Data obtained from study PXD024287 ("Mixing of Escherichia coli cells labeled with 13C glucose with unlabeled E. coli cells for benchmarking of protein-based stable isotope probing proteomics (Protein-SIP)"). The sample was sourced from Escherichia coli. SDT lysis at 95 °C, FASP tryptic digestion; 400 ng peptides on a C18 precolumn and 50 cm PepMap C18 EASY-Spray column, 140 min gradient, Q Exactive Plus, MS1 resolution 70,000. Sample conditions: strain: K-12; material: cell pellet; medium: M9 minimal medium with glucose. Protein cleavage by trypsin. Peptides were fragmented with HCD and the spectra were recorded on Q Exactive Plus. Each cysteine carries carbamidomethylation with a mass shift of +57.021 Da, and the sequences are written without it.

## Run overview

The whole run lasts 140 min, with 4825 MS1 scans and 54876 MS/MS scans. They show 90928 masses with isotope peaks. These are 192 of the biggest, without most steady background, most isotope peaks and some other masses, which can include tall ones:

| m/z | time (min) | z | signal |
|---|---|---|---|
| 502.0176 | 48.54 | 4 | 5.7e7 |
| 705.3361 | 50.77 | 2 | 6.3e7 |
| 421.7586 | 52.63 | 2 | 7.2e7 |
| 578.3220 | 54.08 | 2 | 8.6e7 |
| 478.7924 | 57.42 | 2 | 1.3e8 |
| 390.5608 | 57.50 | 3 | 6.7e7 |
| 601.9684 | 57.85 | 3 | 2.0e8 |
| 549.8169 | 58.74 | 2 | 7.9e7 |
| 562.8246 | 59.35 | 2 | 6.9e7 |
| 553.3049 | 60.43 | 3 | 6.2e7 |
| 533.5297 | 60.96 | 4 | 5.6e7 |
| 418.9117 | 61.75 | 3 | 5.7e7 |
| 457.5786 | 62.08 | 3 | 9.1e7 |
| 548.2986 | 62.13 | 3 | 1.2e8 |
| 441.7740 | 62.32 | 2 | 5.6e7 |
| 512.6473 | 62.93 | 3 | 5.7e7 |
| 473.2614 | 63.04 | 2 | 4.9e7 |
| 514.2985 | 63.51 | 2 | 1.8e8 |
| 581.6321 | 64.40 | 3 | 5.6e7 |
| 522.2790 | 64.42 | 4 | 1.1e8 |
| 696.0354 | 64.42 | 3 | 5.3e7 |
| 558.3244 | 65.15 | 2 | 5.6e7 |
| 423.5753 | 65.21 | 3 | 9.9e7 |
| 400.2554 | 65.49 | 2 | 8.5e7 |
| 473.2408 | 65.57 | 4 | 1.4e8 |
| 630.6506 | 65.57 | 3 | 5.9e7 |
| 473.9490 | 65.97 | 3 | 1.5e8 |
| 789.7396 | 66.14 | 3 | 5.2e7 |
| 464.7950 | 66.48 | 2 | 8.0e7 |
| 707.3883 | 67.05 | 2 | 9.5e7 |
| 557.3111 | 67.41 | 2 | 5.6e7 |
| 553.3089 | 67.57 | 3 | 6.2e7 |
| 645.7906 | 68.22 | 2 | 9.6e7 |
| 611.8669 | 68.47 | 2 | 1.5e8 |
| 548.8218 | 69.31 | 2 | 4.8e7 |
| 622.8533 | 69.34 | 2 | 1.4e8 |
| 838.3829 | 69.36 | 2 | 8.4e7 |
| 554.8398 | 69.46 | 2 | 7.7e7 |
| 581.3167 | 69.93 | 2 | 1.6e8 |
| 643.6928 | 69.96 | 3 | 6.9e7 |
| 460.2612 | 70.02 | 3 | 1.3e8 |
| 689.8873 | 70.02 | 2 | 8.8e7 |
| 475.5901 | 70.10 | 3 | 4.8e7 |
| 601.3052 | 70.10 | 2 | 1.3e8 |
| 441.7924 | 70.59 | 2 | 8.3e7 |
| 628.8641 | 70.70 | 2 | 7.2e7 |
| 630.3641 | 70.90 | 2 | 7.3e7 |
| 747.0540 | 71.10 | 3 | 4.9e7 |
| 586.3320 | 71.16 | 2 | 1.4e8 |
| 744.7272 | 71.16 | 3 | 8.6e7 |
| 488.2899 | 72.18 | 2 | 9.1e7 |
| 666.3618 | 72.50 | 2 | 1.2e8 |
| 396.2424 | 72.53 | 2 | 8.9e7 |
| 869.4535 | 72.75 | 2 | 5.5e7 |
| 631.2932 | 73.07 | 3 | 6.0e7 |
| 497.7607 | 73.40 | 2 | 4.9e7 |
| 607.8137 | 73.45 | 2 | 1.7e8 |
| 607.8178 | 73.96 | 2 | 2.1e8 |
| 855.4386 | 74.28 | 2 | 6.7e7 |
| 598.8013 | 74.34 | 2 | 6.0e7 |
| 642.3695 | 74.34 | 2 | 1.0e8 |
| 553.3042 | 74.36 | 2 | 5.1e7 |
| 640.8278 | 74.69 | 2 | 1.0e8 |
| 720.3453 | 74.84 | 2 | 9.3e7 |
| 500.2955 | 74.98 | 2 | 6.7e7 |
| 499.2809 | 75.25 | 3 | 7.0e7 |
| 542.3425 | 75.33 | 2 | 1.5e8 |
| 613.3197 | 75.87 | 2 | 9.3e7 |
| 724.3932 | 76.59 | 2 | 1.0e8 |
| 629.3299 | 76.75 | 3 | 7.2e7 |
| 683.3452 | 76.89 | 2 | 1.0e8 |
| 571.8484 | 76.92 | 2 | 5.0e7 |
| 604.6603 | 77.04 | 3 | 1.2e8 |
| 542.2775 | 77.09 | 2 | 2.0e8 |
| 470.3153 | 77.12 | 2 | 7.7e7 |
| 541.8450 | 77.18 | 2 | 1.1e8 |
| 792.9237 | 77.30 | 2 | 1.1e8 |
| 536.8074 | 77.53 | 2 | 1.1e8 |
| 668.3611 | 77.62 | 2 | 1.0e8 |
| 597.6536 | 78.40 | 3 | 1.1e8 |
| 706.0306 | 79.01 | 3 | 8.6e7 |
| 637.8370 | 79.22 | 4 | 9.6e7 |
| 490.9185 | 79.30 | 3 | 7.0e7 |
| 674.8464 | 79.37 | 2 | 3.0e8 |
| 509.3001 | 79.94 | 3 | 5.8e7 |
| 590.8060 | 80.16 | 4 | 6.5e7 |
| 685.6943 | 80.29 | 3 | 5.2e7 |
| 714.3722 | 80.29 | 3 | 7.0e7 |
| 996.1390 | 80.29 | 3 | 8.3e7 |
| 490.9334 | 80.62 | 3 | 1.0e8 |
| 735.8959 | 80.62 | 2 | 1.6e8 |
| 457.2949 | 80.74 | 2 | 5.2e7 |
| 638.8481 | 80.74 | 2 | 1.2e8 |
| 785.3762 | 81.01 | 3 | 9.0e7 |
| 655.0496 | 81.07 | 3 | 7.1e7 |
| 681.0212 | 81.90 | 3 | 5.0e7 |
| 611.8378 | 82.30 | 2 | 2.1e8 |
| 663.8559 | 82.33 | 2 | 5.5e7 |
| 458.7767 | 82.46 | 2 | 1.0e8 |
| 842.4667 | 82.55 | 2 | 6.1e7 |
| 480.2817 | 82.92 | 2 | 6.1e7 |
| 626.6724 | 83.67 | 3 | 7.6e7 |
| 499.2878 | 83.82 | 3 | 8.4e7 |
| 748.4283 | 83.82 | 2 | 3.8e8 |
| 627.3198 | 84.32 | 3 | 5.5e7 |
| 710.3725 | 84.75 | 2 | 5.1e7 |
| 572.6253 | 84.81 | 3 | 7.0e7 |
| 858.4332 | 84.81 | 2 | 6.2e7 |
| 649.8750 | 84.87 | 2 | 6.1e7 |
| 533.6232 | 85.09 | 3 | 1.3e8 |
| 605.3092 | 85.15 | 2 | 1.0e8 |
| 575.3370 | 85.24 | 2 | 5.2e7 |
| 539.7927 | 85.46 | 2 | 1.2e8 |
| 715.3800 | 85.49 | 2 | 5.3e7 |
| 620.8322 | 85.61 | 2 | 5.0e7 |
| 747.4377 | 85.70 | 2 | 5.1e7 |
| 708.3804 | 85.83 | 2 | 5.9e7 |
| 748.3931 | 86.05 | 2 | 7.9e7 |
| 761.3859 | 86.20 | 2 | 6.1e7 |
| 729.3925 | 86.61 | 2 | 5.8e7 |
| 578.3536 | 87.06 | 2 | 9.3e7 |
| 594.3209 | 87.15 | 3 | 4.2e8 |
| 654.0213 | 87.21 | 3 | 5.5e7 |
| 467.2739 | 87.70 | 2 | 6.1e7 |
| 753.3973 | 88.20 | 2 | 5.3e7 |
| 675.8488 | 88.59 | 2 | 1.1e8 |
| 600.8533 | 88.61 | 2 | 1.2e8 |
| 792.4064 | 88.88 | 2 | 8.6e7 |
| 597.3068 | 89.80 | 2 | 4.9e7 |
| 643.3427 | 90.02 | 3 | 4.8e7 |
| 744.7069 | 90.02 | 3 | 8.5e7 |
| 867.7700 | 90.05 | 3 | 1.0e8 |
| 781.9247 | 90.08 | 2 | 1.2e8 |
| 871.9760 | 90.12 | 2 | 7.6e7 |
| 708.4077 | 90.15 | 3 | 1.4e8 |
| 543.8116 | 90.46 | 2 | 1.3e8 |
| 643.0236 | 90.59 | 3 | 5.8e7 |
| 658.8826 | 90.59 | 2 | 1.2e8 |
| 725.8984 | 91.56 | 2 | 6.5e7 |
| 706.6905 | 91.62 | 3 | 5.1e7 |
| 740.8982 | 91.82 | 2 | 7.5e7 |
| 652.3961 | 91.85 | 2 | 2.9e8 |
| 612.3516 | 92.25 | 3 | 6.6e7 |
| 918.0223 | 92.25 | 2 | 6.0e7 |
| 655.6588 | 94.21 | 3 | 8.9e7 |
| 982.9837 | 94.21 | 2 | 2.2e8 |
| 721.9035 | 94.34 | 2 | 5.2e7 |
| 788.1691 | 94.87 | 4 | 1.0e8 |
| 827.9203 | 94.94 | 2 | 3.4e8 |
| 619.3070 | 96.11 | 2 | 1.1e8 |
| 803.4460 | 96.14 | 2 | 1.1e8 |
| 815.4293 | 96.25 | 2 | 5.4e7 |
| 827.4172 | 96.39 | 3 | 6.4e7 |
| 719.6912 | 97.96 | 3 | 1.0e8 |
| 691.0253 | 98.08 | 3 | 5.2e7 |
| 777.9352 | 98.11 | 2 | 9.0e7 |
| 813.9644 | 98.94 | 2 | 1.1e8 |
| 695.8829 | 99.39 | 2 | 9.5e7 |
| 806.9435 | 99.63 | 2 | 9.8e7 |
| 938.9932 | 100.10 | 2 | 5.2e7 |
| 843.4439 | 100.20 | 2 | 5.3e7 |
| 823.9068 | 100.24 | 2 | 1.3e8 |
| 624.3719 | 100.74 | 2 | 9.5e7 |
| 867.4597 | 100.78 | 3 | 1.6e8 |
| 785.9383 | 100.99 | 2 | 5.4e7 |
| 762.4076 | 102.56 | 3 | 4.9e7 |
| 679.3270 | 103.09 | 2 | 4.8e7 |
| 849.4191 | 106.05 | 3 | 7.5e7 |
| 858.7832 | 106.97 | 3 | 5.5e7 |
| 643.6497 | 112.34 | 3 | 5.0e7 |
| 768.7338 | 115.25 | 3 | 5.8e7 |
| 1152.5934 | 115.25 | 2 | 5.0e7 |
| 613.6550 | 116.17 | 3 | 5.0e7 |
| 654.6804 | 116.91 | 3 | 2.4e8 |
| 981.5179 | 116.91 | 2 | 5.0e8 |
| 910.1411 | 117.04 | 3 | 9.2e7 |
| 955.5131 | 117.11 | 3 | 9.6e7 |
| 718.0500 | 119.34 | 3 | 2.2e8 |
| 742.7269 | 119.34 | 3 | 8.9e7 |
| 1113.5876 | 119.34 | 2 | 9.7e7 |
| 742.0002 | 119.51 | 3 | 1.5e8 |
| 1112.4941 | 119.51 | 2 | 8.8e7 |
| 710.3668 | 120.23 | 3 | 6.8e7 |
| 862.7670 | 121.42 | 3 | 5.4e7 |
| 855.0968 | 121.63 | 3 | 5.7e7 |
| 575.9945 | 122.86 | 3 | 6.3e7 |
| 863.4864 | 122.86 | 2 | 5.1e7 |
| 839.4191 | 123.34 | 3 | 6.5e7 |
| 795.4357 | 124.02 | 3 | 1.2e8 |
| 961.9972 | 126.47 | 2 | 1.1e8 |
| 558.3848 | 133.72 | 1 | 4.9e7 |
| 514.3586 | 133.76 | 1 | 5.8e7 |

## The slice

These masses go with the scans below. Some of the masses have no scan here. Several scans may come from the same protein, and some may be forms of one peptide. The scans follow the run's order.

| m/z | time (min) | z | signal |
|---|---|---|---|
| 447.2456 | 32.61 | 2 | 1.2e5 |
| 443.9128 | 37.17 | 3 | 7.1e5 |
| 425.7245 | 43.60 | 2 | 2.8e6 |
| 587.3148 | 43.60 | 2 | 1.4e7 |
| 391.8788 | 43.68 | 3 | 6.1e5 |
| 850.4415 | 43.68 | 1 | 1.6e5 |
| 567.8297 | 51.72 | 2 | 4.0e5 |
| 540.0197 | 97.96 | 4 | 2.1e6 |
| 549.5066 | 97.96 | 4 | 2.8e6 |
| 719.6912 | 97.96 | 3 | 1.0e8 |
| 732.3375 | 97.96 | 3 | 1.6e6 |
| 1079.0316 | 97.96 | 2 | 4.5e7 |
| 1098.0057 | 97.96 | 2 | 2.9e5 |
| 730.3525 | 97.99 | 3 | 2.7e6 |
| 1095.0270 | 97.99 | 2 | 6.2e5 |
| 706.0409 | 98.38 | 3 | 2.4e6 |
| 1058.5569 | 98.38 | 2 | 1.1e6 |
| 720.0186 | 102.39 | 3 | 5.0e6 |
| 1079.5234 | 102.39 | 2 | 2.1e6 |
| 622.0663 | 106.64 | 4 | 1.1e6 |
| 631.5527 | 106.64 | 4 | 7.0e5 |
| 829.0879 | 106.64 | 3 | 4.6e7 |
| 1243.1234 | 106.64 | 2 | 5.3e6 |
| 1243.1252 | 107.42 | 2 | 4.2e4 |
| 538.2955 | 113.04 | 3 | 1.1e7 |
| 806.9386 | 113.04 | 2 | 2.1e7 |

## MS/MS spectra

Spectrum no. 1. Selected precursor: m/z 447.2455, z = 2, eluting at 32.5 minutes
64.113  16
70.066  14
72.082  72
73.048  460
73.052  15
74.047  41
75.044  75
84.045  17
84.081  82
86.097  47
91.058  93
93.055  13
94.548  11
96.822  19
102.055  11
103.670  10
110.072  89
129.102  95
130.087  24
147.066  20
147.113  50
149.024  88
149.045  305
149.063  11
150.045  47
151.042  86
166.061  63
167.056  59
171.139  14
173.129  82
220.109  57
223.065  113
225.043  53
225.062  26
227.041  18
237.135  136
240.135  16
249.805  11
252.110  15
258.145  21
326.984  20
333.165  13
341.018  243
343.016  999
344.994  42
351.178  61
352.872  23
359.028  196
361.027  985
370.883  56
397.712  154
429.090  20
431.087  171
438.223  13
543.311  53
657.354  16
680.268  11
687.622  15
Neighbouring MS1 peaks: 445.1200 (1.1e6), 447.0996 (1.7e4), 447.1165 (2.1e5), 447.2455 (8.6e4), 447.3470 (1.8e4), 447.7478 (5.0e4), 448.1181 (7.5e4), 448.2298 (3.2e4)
Best hit: VHNPAVEK - 0.90
Peak annotations: 397.712 y7²⁺ | 237.135 b2 | 129.102 y1-H2O | 110.072 H immonium | 84.081 K-NH3 immonium | 72.082 V immonium | 351.178 b3 | 543.311 y5 | 147.113 y1 | 130.087 y1-NH3 | 258.145 y2-H2O | 84.045 E-H2O immonium | 657.354 y6 | 70.066 P immonium | 333.165 b3-H2O | 102.055 E immonium

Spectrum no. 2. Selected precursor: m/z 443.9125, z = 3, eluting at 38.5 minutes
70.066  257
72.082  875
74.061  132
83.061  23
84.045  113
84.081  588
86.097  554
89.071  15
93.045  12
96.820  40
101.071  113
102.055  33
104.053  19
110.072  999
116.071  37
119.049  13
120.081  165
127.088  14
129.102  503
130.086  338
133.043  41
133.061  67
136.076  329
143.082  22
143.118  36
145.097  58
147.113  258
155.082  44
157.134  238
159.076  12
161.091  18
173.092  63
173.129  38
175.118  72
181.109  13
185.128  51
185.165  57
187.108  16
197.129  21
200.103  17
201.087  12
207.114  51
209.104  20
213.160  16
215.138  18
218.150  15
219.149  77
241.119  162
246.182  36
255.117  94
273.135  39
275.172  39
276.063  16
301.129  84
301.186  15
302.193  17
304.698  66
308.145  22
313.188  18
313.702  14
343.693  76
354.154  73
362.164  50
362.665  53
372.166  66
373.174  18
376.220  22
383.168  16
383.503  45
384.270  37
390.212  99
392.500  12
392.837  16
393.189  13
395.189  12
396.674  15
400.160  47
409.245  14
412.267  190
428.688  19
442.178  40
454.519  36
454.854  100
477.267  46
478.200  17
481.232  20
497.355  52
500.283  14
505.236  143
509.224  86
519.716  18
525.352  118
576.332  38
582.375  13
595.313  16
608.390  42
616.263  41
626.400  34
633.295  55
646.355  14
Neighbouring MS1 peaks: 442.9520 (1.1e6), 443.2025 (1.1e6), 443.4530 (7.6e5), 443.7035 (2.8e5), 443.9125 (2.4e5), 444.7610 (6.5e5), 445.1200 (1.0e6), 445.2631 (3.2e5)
Best hit: RLAAITAQDSQR - 0.99
Peak annotations: 86.097 L/I immonium | 412.267 b4 | 505.236 y4 | 74.061 T immonium | 525.352 b5 | 84.045 Q-NH3 immonium | 101.071 Q immonium | 390.212 y3 | 175.118 y1 | 304.698 b6-H2O²⁺ | 633.295 y5 | 497.355 a5 | 608.390 b6-H2O | 616.263 y5-NH3 | 384.270 a4 | 626.400 b6 | 308.145 y5-H2O²⁺ | 313.702 b6²⁺ | 127.088 b2-NH3²⁺
Likely interfering peptide: AIQVTTGAK (2+), giving 147.113 y1 | 185.128 b2 | 218.150 y2 | 275.172 y3 | 313.188 b3 | 376.220 y4 | 477.267 y5 | 576.332 y6

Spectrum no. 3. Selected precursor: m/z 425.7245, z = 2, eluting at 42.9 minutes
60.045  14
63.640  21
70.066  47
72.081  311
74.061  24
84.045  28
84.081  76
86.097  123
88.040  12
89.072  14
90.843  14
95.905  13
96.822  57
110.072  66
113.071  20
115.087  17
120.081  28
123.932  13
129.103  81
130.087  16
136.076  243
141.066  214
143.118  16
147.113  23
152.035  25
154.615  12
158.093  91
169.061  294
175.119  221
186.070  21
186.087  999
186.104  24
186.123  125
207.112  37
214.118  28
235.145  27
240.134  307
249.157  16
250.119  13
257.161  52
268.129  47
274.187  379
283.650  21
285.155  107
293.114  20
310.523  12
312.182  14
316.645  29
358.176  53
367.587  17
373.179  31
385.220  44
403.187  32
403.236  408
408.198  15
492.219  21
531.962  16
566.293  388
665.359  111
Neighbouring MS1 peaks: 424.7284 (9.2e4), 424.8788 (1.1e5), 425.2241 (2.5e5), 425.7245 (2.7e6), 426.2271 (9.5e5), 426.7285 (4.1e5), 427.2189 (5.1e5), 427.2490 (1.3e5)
Best hit: ANVYEVR - 0.99
Peak annotations: 186.087 b2 | 566.293 y4 | 274.187 y2 | 72.081 V immonium | 169.061 b2-NH3 | 136.076 Y immonium | 175.119 y1 | 186.123 int. NV-CO | 665.359 y5 | 285.155 b3 | 158.093 a2 | 257.161 a3 | 268.129 b3-NH3 | 385.220 y3-H2O | 84.045 E-H2O immonium | 214.118 int. NV | 283.650 y4²⁺ | 293.114 int. YE

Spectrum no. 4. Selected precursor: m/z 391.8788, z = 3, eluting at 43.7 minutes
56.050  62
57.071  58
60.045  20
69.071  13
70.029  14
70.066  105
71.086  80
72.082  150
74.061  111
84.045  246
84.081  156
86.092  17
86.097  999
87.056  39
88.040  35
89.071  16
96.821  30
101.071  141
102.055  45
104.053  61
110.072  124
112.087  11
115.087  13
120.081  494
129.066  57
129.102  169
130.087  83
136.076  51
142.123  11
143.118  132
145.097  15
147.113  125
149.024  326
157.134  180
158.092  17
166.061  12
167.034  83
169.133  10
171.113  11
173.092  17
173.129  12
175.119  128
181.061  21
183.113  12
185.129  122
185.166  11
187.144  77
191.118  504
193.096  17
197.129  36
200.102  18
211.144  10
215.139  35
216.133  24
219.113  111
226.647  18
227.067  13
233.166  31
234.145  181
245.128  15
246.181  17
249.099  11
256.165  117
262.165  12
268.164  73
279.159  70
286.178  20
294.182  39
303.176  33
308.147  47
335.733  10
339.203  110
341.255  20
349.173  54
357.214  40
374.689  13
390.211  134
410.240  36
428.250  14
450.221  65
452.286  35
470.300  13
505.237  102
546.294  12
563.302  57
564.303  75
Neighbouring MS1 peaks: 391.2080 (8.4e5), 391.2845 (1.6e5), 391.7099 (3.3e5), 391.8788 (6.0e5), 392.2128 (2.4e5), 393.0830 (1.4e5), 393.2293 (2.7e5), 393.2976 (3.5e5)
Relative to scan 2, this peptide measures about 156.10 Da lighter. Recurring here: that scan's y1, y3 and y4. Shifted by that mass: scan 2's b4 to 256.165 (b3 here), b6 to 470.300 (b5 here).
Best hit: LAAITAQDSQR - 0.98
Peak annotations: 86.097 L/I immonium | 84.045 Q-NH3 immonium | 157.134 a2 | 101.071 Q immonium | 390.211 y3 | 175.119 y1 | 185.129 b2 | 256.165 b3 | 74.061 T immonium | 505.237 y4 | 268.164 int. AIT-H2O | 308.147 y5-H2O²⁺ | 357.214 int. AAIT | 452.286 b5-H2O | 88.040 D immonium | 303.176 y2 | 60.045 S immonium | 286.178 int. AIT | 158.092 y1-NH3 | 470.300 b5 | 112.087 R-NH3 immonium

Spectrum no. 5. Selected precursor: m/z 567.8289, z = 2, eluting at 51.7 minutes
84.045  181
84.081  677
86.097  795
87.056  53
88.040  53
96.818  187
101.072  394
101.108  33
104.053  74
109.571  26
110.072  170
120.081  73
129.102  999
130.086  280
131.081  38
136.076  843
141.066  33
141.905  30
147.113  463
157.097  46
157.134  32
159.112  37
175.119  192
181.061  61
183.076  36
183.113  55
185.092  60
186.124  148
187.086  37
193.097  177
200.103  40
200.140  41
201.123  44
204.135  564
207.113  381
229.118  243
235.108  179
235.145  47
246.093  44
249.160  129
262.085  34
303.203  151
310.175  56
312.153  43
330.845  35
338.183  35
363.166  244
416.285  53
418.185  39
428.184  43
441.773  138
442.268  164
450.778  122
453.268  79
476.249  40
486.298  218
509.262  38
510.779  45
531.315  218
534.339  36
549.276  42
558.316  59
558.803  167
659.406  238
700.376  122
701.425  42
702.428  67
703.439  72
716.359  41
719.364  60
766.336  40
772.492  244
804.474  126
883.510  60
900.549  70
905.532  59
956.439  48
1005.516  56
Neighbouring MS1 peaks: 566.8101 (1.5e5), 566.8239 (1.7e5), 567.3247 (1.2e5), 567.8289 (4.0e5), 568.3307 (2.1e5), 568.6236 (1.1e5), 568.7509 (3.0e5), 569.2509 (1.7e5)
Best hit: YAQIKDIVGK - 0.99
Peak annotations: 129.102 y1-H2O | 136.076 Y immonium | 86.097 L/I immonium | 84.081 K-NH3 immonium | 204.135 y2 | 147.113 y1 | 101.072 Q immonium | 207.113 a2 | 130.086 y1-NH3 | 363.166 b3 | 772.492 y7 | 229.118 int. DI | 659.406 y6 | 531.315 y5 | 486.298 y9²⁺ | 84.045 Q-NH3 immonium | 235.108 b2 | 442.268 y8-NH3²⁺ | 303.203 y3 | 186.124 y2-H2O | 441.773 y8-H2O²⁺ | 450.778 y8²⁺ | 900.549 y8 | 719.364 b6 | 88.040 D immonium | 416.285 y4 | 157.097 int. VG | 201.123 int. DI-CO | 200.103 int. AQ | 476.249 b4 | 101.108 K immonium

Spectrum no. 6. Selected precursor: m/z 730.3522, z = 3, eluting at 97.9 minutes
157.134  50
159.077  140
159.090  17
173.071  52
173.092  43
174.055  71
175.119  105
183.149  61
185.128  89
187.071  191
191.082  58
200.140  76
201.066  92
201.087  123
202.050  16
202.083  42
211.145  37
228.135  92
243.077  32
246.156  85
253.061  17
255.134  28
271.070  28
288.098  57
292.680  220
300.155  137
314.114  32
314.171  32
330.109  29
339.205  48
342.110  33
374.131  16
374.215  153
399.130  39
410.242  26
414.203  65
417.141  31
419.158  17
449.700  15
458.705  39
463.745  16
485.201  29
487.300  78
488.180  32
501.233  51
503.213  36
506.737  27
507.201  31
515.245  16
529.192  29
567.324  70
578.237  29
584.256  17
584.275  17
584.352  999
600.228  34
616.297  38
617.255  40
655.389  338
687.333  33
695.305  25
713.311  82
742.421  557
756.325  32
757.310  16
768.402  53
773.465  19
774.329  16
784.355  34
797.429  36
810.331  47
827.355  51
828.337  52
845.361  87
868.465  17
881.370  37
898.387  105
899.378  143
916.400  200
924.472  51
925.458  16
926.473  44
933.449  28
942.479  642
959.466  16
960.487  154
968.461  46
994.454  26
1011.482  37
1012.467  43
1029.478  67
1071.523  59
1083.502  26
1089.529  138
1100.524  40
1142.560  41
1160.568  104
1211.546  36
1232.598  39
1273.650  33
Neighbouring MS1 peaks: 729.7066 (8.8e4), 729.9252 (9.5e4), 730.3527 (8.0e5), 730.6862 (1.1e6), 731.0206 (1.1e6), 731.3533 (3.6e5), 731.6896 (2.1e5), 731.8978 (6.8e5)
Best hit: DALNSGDTAALAEW[Dioxidation]SAPIQAR - 0.90
Peak annotations: 584.352 y5 | 942.479 y8-H2O | 742.421 y7 | 655.389 y6 | 292.680 y5²⁺ | 916.400 b10 | 187.071 b2 | 960.487 y8 | 374.215 y3 | 899.378 b10-NH3 | 159.077 a2 | 1089.529 y9 | 300.155 b3 | 201.087 int. AE | 175.119 y1 | 898.387 b10-H2O | 1160.568 y10 | 228.135 int. LN | 185.128 int. AL | 845.361 b9 | 246.156 y2 | 487.300 y4 | 200.140 int. LN-CO | 567.324 y5-NH3 | 1029.478 b11 | 414.203 b4 | 183.149 int. PI-CO | 1071.523 y9-H2O | 828.337 b9-NH3 | 501.233 b5 | 827.355 b9-H2O | 157.134 int. AL-CO | 339.205 int. PIQ | 173.092 int. TA | 1012.467 b11-NH3 | 202.083 int. NS | 1142.560 y10-H2O | 1100.524 b12 | 211.145 int. PI | 1011.482 b11-H2O | 1211.546 b13-H2O | 1273.650 y11 | 314.171 int. LAE | 410.242 int. APIQ | 1083.502 b12-NH3 | 419.158 int. AEW[Dioxidation] | 159.090 W immonium | 374.131 int. NSGD | 774.329 b8

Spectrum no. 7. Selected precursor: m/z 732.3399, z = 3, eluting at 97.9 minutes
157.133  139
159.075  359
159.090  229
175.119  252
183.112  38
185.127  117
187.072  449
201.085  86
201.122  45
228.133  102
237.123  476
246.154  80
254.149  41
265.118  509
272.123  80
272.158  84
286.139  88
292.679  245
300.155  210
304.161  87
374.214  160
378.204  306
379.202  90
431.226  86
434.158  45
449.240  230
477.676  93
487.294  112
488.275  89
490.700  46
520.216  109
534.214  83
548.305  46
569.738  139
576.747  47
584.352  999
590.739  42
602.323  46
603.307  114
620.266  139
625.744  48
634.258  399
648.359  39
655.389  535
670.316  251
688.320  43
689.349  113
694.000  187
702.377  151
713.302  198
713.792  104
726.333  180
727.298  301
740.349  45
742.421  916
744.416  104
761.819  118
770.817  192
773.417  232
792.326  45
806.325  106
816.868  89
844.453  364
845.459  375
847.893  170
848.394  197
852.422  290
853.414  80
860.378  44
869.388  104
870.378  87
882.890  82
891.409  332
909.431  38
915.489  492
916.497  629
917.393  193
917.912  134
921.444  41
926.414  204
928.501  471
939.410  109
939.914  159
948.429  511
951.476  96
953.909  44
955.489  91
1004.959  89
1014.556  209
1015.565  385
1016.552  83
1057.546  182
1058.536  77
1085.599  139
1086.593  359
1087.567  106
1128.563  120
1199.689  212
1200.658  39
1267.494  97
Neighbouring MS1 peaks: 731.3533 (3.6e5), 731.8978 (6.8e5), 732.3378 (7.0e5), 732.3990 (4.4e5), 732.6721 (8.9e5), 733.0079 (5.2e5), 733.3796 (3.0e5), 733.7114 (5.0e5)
Compared with scan 6, this peptide measures about 5.96 Da heavier. The peaks in common include that scan's y1, y2, y3, y4, y5, y5²⁺, y6 and y7.
Best hit: DALNSGDTAALAEWSAPIQAR with a calcium ion in place of two protons (+37.947 Da); the site is not settled - 0.90
Peak annotations: 584.352 y5 | 742.421 y7 | 655.389 y6 | 948.429 y18²⁺ | 928.501 y8 | 187.072 b2 | 159.075 a2 | 891.409 y17²⁺ | 175.119 y1 | 670.316 y19³⁺ | 292.679 y5²⁺ | 159.090 W immonium | 300.155 b3 | 848.394 y16²⁺+i | 694.000 y20³⁺ | 1057.546 y9 | 726.333 p-H2O³⁺ | 847.893 y16²⁺ | 374.214 y3 | 939.914 y18-NH3²⁺ | 487.294 y4 | 272.158 a3 | 882.890 y17-NH3²⁺ | 246.154 y2

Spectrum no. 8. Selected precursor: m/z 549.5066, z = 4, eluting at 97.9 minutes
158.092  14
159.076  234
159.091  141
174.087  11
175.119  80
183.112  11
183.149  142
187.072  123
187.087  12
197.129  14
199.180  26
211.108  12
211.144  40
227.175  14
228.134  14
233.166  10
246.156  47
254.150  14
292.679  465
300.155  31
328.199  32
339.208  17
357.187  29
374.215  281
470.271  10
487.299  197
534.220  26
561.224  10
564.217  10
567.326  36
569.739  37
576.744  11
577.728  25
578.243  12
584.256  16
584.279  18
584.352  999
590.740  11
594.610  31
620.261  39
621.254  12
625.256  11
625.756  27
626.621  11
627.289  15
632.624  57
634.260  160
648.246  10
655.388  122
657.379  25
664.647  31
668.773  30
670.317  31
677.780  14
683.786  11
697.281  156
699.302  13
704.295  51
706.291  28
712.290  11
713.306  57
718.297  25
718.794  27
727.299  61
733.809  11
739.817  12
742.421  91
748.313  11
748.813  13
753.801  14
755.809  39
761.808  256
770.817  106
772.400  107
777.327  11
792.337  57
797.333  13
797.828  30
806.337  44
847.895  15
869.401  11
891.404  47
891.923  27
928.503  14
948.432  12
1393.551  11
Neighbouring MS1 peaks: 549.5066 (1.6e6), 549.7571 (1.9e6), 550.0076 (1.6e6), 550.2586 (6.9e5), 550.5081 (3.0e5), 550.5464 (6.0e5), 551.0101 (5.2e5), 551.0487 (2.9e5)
Same neutral mass as scan 7, in a different charge state and at about the same time. The peaks in common include that scan's y5, y5²⁺, y6, y7, y8, y16²⁺, y17²⁺ and y18²⁺.
Best hit: DALNSGDTAALAEWSAPIQAR plus a calcium ion in place of two protons (+37.947 Da), site not determined - 0.90
Peak annotations: 584.352 y5 | 292.679 y5²⁺ | 374.215 y3 | 159.076 a2 | 487.299 y4 | 183.149 int. PI-CO | 159.091 W immonium | 187.072 b2 | 655.388 y6 | 742.421 y7 | 175.119 y1 | 891.404 y17²⁺ | 246.156 y2 | 211.144 int. PI | 567.326 y5-NH3 | 328.199 y6²⁺ | 300.155 b3 | 357.187 y3-NH3 | 847.895 y16²⁺ | 928.503 y8 | 228.134 int. LN | 158.092 y1-NH3 | 948.432 y18²⁺ | 470.271 y4-NH3

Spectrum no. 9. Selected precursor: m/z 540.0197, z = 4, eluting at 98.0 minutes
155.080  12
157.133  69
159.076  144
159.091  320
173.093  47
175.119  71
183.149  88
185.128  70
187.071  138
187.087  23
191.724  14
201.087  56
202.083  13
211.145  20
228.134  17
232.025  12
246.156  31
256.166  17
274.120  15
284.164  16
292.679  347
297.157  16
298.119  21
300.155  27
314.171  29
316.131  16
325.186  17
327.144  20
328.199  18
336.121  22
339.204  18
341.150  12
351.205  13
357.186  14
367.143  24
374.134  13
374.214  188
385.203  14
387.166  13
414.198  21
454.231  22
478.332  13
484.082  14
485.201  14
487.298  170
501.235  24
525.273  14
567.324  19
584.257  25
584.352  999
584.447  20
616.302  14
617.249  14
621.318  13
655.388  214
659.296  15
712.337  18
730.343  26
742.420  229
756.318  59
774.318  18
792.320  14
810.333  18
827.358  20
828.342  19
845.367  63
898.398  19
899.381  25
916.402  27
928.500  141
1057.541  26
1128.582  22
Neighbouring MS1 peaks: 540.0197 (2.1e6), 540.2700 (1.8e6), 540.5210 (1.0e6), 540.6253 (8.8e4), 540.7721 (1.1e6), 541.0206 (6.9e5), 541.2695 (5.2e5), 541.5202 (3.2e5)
Against scan 6, this peptide measures about 31.99 Da lighter. Shared peaks include that scan's y1, y2, y3, y4, y5, y5²⁺, y6 and y7. Shifted by that mass: that scan's y8 to 928.500, y9 to 1057.541, y10 to 1128.582.
Best hit: DALNSGDTAALAEWSAPIQAR - 0.99
Peak annotations: 584.352 y5 | 292.679 y5²⁺ | 159.091 W immonium | 742.420 y7 | 655.388 y6 | 374.214 y3 | 487.298 y4 | 159.076 a2 | 928.500 y8 | 187.071 b2 | 183.149 int. PI-CO | 175.119 y1 | 185.128 int. AL | 157.133 int. AL-CO | 845.367 b9 | 756.318 b8-H2O | 201.087 int. AE | 173.093 int. TA | 246.156 y2 | 314.171 int. LAE | 300.155 b3 | 916.402 b10 | 1057.541 y9 | 899.381 b10-NH3 | 501.235 b5 | 1128.582 y10 | 298.119 int. EW-H2O | 414.198 b4 | 211.145 int. PI | 827.358 b9-H2O | 828.342 b9-NH3 | 567.324 y5-NH3 | 898.398 b10-H2O | 339.204 int. PIQ | 328.199 y6²⁺ | 256.166 int. AAL | 228.134 int. LN | 284.164 y5-NH3²⁺ | 316.131 int. EW | 274.120 int. WS | 357.186 y3-NH3 | 387.166 int. AEW | 202.083 int. NS | 155.080 int. TA-H2O

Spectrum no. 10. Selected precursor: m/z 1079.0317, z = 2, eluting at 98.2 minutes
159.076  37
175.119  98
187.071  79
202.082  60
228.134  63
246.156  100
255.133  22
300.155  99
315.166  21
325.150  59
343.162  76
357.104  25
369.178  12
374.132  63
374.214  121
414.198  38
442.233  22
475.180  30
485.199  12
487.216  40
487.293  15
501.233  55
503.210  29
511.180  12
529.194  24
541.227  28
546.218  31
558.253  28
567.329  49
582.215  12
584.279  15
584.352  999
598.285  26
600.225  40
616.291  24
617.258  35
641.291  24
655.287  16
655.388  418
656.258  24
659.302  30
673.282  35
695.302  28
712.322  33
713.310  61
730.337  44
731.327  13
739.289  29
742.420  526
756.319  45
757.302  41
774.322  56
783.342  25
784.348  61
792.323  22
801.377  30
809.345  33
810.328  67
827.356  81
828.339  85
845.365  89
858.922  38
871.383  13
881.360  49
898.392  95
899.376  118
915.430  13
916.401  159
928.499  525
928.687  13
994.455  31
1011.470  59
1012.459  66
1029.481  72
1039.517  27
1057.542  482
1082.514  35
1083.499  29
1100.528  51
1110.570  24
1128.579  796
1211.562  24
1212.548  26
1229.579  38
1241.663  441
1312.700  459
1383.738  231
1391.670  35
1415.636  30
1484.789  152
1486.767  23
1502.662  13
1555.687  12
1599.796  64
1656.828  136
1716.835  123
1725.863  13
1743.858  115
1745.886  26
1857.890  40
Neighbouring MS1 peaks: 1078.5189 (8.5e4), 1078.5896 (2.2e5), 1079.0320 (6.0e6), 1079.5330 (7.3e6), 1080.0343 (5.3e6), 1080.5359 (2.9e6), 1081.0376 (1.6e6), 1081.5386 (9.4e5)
The same neutral mass as scan 9, in a different charge state and at about the same time. Recurring here: scan 9's y3, y4, y5, y6, y7, y8, y9 and y10.
Best hit: DALNSGDTAALAEWSAPIQAR - 0.99
Peak annotations: 584.352 y5 | 1128.579 y10 | 742.420 y7 | 928.499 y8 | 1057.542 y9 | 1312.700 y12 | 1241.663 y11 | 655.388 y6 | 1383.738 y13 | 916.401 b10 | 1484.789 y14 | 1656.828 y16 | 374.214 y3 | 899.376 b10-NH3 | 1743.858 y17 | 246.156 y2 | 300.155 b3 | 175.119 y1 | 898.392 b10-H2O | 845.365 b9 | 828.339 b9-NH3 | 827.356 b9-H2O | 187.071 b2 | 1029.481 b11 | 1012.459 b11-NH3 | 1599.796 y15 | 374.132 int. NSGD | 228.134 int. LN | 202.082 int. NS | 1011.470 b11-H2O | 774.322 b8 | 501.233 b5 | 1100.528 b12 | 567.329 y5-NH3 | 756.319 b8-H2O | 757.302 b8-NH3 | 1857.890 y18 | 414.198 b4 | 159.076 a2 | 1082.514 b12-H2O | 673.282 b7 | 1415.636 b14 | 1083.499 b12-NH3 | 541.227 b6-NH3 | 558.253 b6 | 1212.548 b13-NH3 | 1110.570 y10-H2O | 1211.562 b13-H2O | 656.258 b7-NH3 | 315.166 int. LNS | 487.293 y4 | 1725.863 y17-H2O | 1502.662 b15 | 1555.687 b16-H2O
Likely interfering peptide: EVNVPDIGGDEVEVTEVMVK (2+), giving 343.162 b3 | 442.233 b4 | 1391.670 y13 | 1716.835 y16

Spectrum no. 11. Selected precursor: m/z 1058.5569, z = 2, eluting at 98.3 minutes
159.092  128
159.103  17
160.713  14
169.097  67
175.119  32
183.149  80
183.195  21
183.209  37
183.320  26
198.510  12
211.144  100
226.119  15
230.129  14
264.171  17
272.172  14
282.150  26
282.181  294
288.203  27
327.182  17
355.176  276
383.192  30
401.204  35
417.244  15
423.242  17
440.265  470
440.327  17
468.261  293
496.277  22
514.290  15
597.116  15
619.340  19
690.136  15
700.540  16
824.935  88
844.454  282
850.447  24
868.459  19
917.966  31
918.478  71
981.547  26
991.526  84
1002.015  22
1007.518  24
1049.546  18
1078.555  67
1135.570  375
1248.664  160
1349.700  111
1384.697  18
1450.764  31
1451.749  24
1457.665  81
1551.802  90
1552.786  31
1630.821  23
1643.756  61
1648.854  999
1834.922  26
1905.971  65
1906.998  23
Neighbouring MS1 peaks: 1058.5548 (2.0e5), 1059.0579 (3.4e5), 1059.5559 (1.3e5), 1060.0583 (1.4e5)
Best hit: LPAWPTTTIGSFPQTTEIR - 0.99
Peak annotations: 1648.854 y15 | 440.265 a4 | 1135.570 y10 | 282.181 b3 | 468.261 b4 | 844.454 y7 | 355.176 int. PAW | 1248.664 y11 | 159.092 W immonium | 1349.700 y12 | 211.144 b2 | 1551.802 y14 | 824.935 y15²⁺ | 991.526 y8 | 183.149 a2 | 1078.555 y9 | 169.097 int. PA | 1905.971 y17 | 401.204 int. PTTT | 175.119 y1 | 917.966 y16²⁺ | 1450.764 y13 | 288.203 y2 | 1834.922 y16 | 981.547 b9 | 850.447 b8-H2O | 1630.821 y15-H2O | 1002.015 y18²⁺ | 868.459 b8 | 619.340 y5 | 1049.546 p-H2O²⁺ | 264.171 b3-H2O | 514.290 int. PTTTI | 226.119 int. PQ | 417.244 y3

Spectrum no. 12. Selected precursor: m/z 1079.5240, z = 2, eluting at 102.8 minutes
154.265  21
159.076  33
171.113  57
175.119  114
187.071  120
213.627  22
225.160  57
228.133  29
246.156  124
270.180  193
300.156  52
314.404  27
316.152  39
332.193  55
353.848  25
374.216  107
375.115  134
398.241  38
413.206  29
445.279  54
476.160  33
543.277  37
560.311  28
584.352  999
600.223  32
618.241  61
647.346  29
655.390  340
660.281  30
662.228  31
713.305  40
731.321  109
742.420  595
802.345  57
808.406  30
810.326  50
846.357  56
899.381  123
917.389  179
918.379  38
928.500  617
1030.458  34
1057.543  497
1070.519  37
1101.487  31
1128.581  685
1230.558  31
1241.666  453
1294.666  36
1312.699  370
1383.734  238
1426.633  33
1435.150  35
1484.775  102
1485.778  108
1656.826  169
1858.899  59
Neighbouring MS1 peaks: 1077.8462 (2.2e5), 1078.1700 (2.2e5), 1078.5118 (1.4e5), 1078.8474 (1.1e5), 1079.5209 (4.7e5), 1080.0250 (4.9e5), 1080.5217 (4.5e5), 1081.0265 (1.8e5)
Relative to scan 9, the neutral mass is about 0.98 Da heavier. The peaks in common include scan 9's y2, y3, y5, y6, y7, y8, y9 and y10. Moved by the same mass: that scan's b9 to 846.357, b10 to 917.389.
Best hit: DALN[Deamidated]SGDTAALAEWSAPIQAR - 0.98
Peak annotations: 584.352 y5 | 1128.581 y10 | 928.500 y8 | 742.420 y7 | 1057.543 y9 | 1241.666 y11 | 1312.699 y12 | 655.390 y6 | 1383.734 y13 | 917.389 b10 | 1656.826 y16 | 375.115 int. N[Deamidated]SGD | 246.156 y2 | 899.381 b10-H2O | 187.071 b2 | 175.119 y1 | 1485.778 y14+i | 374.216 y3 | 1484.775 y14 | 1858.899 y18 | 846.357 b9 | 300.156 b3 | 316.152 int. LN[Deamidated]S | 1070.519 p-H2O²⁺ | 1030.458 b11 | 159.076 a2 | 1230.558 b13

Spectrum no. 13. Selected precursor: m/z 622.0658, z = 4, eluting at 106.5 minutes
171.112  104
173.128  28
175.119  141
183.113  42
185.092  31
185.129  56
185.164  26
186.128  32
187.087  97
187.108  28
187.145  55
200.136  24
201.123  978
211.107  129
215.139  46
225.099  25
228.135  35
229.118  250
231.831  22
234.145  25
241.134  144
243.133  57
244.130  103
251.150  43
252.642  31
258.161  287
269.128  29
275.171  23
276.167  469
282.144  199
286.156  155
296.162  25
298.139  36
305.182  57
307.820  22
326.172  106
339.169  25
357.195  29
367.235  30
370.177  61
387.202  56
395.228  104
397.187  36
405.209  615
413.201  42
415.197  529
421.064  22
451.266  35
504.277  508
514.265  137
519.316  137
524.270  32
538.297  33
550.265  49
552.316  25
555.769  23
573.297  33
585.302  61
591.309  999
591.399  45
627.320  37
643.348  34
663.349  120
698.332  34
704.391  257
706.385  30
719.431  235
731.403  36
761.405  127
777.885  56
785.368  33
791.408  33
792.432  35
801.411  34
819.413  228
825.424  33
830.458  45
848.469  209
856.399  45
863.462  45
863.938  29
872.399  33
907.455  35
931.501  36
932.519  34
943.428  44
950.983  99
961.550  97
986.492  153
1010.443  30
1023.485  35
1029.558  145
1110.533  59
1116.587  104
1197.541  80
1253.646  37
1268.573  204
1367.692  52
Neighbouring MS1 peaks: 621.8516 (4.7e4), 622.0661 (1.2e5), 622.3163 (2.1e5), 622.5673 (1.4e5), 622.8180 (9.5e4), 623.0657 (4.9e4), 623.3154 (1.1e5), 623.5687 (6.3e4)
Best hit: DLWVASSCSLLHSPIDLSVETR - 0.99
Peak annotations: 591.309 y5 | 201.123 a2 | 405.209 y3 | 415.197 b3 | 504.277 y4 | 276.167 y2 | 258.161 int. WV-CO | 704.391 y6 | 229.118 b2 | 819.413 y7 | 286.156 int. WV | 986.492 y18²⁺ | 1029.558 y9 | 175.119 y1 | 514.265 b4 | 211.107 b2-H2O | 326.172 int. PID | 1116.587 y10 | 171.112 int. VA | 244.130 y4-NH3²⁺ | 950.983 y17²⁺ | 585.302 b5 | 387.202 a3 | 251.150 int. LH | 413.201 int. SPID | 1253.646 y11 | 731.403 y13-H2O²⁺ | 397.187 b3-H2O | 907.455 y16²⁺ | 451.266 int. SLLH | 801.411 y7-H2O | 573.297 y5-H2O | 252.642 y4²⁺ | 185.092 int. SP | 863.938 y15²⁺ | 187.108 int. SV | 296.162 y5²⁺ | 225.099 int. HS

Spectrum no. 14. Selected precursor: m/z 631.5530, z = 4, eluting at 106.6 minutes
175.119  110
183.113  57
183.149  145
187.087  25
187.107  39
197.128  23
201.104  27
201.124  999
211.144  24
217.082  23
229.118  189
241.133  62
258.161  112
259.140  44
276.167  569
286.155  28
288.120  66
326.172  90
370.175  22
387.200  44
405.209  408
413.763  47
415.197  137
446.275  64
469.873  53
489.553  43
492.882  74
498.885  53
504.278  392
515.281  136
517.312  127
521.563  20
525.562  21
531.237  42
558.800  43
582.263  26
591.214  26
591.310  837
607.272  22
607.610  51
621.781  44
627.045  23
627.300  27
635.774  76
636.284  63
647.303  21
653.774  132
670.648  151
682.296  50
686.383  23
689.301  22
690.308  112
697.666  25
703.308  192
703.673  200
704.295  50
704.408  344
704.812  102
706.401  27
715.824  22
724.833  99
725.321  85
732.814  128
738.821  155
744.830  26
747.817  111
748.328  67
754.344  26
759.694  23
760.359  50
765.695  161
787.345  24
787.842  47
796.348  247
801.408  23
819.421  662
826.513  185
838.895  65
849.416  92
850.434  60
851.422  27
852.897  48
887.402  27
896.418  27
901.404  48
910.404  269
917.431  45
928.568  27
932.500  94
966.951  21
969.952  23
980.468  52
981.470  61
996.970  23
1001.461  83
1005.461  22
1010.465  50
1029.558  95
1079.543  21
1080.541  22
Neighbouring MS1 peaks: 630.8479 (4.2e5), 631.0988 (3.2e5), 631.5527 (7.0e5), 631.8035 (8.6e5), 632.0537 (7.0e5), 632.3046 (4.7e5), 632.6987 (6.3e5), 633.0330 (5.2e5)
Best hit: unassigned

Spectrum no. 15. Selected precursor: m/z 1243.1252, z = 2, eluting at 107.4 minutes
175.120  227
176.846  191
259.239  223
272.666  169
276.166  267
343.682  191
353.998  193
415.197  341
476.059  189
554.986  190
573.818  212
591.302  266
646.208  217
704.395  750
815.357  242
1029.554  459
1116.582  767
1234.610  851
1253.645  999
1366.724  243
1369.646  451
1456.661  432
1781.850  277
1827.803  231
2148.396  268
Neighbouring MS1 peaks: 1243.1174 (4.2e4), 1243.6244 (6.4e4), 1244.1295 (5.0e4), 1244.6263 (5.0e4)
Same neutral mass as scan 13, in a different charge state. Recurring here: that scan's b3, y1, y2, y5, y6, y9, y10 and y11.
Best hit: DLWVASSCSLLHSPIDLSVETR - 0.90
Peak annotations: 1253.645 y11 | 1234.610 p-NH3²⁺ | 1116.582 y10 | 704.395 y6 | 1029.554 y9 | 1369.646 b12 | 1456.661 b13 | 415.197 b3 | 1781.850 b16 | 276.166 y2 | 591.302 y5 | 1366.724 y12 | 175.120 y1

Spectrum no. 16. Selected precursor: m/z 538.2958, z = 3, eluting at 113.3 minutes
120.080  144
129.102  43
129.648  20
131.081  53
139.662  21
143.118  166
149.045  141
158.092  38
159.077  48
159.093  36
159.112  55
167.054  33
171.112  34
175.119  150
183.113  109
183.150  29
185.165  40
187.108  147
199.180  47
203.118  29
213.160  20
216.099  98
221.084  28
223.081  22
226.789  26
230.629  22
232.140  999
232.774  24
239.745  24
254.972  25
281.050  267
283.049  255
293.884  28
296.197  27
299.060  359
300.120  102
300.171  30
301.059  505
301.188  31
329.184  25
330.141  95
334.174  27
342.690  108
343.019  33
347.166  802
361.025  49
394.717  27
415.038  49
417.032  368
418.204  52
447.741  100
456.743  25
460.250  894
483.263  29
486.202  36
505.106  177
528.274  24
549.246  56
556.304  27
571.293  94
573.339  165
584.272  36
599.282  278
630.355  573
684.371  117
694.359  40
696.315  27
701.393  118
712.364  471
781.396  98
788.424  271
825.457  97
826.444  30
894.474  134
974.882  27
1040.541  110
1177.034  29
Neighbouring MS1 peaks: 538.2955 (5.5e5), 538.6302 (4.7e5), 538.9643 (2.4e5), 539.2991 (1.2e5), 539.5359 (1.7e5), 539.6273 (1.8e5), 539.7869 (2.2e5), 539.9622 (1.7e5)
Best hit: LPSDWLLSAGLIN[Deamidated]GR - 0.98
Peak annotations: 232.140 y2 | 460.250 y4 | 347.166 y3 | 630.355 y6 | 712.364 b6 | 599.282 b5 | 788.424 y8 | 143.118 int. GL-CO | 573.339 y5 | 175.119 y1 | 894.474 b8-H2O | 701.393 y7 | 684.371 y7-NH3 | 1040.541 b10 | 342.690 y7-NH3²⁺ | 300.120 int. PSD | 216.099 int. SAG | 825.457 b7 | 330.141 y3-NH3 | 131.081 int. SA-CO | 159.077 int. SA | 694.359 b6-H2O | 158.092 y1-NH3 | 159.093 W immonium | 171.112 int. GL | 300.171 int. WL | 183.150 a2 | 556.304 y5-NH3 | 394.717 y8²⁺ | 329.184 int. LSAG | 230.629 y4²⁺

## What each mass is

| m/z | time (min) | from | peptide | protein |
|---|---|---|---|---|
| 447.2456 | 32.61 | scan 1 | VHNPAVEK | metE |
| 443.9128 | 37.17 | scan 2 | RLAAITAQDSQR | metE |
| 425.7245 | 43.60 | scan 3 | ANVYEVR | metE |
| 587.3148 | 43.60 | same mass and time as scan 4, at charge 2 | LAAITAQDSQR | metE |
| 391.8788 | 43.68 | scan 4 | LAAITAQDSQR | metE |
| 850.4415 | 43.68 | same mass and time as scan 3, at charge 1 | ANVYEVR | metE |
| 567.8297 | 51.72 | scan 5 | YAQIKDIVGK | metE |
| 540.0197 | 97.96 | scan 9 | DALNSGDTAALAEWSAPIQAR | metE |
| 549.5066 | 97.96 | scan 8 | DALNSGDTAALAEWSAPIQAR with a calcium ion in place of two protons (+37.947 Da); the site is not settled | metE |
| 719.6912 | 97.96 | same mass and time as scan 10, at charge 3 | DALNSGDTAALAEWSAPIQAR | metE |
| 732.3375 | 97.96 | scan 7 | DALNSGDTAALAEWSAPIQAR, carrying a calcium ion in place of two protons (+37.947 Da) at an undetermined site | metE |
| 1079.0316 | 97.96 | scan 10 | DALNSGDTAALAEWSAPIQAR | metE |
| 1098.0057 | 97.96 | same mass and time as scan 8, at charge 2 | DALNSGDTAALAEWSAPIQAR with a calcium ion in place of two protons (+37.947 Da) (unlocalised) | metE |
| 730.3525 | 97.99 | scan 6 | DALNSGDTAALAEW[Dioxidation]SAPIQAR | metE |
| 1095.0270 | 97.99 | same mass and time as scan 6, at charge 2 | DALNSGDTAALAEW[Dioxidation]SAPIQAR | metE |
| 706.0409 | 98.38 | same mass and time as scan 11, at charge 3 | LPAWPTTTIGSFPQTTEIR | metE |
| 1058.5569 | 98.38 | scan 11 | LPAWPTTTIGSFPQTTEIR | metE |
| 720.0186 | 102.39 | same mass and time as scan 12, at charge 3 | DALN[Deamidated]SGDTAALAEWSAPIQAR | metE |
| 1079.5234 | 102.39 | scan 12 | DALN[Deamidated]SGDTAALAEWSAPIQAR | metE |
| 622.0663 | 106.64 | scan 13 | DLWVASSCSLLHSPIDLSVETR | metE |
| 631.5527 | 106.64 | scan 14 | unknown | - |
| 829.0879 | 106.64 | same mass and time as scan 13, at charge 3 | DLWVASSCSLLHSPIDLSVETR | metE |
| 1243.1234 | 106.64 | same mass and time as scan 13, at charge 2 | DLWVASSCSLLHSPIDLSVETR | metE |
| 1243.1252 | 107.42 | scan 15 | DLWVASSCSLLHSPIDLSVETR | metE |
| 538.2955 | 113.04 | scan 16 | LPSDWLLSAGLIN[Deamidated]GR | metE |
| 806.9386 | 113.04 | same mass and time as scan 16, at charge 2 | LPSDWLLSAGLIN[Deamidated]GR | metE |

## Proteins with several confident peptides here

- Scans 1, 2, 3, 4, 5, 6, 7, 8, 9, 10, 11, 12, 13, 15 and 16: 9 peptides of 5-methyltetrahydropteroyltriglutamate--homocysteine methyltransferase (metE, P25665). These scans cover residues 280-294, 305-314, 316-337, 361-381, 387-413 and 423-441 of its 753 residues.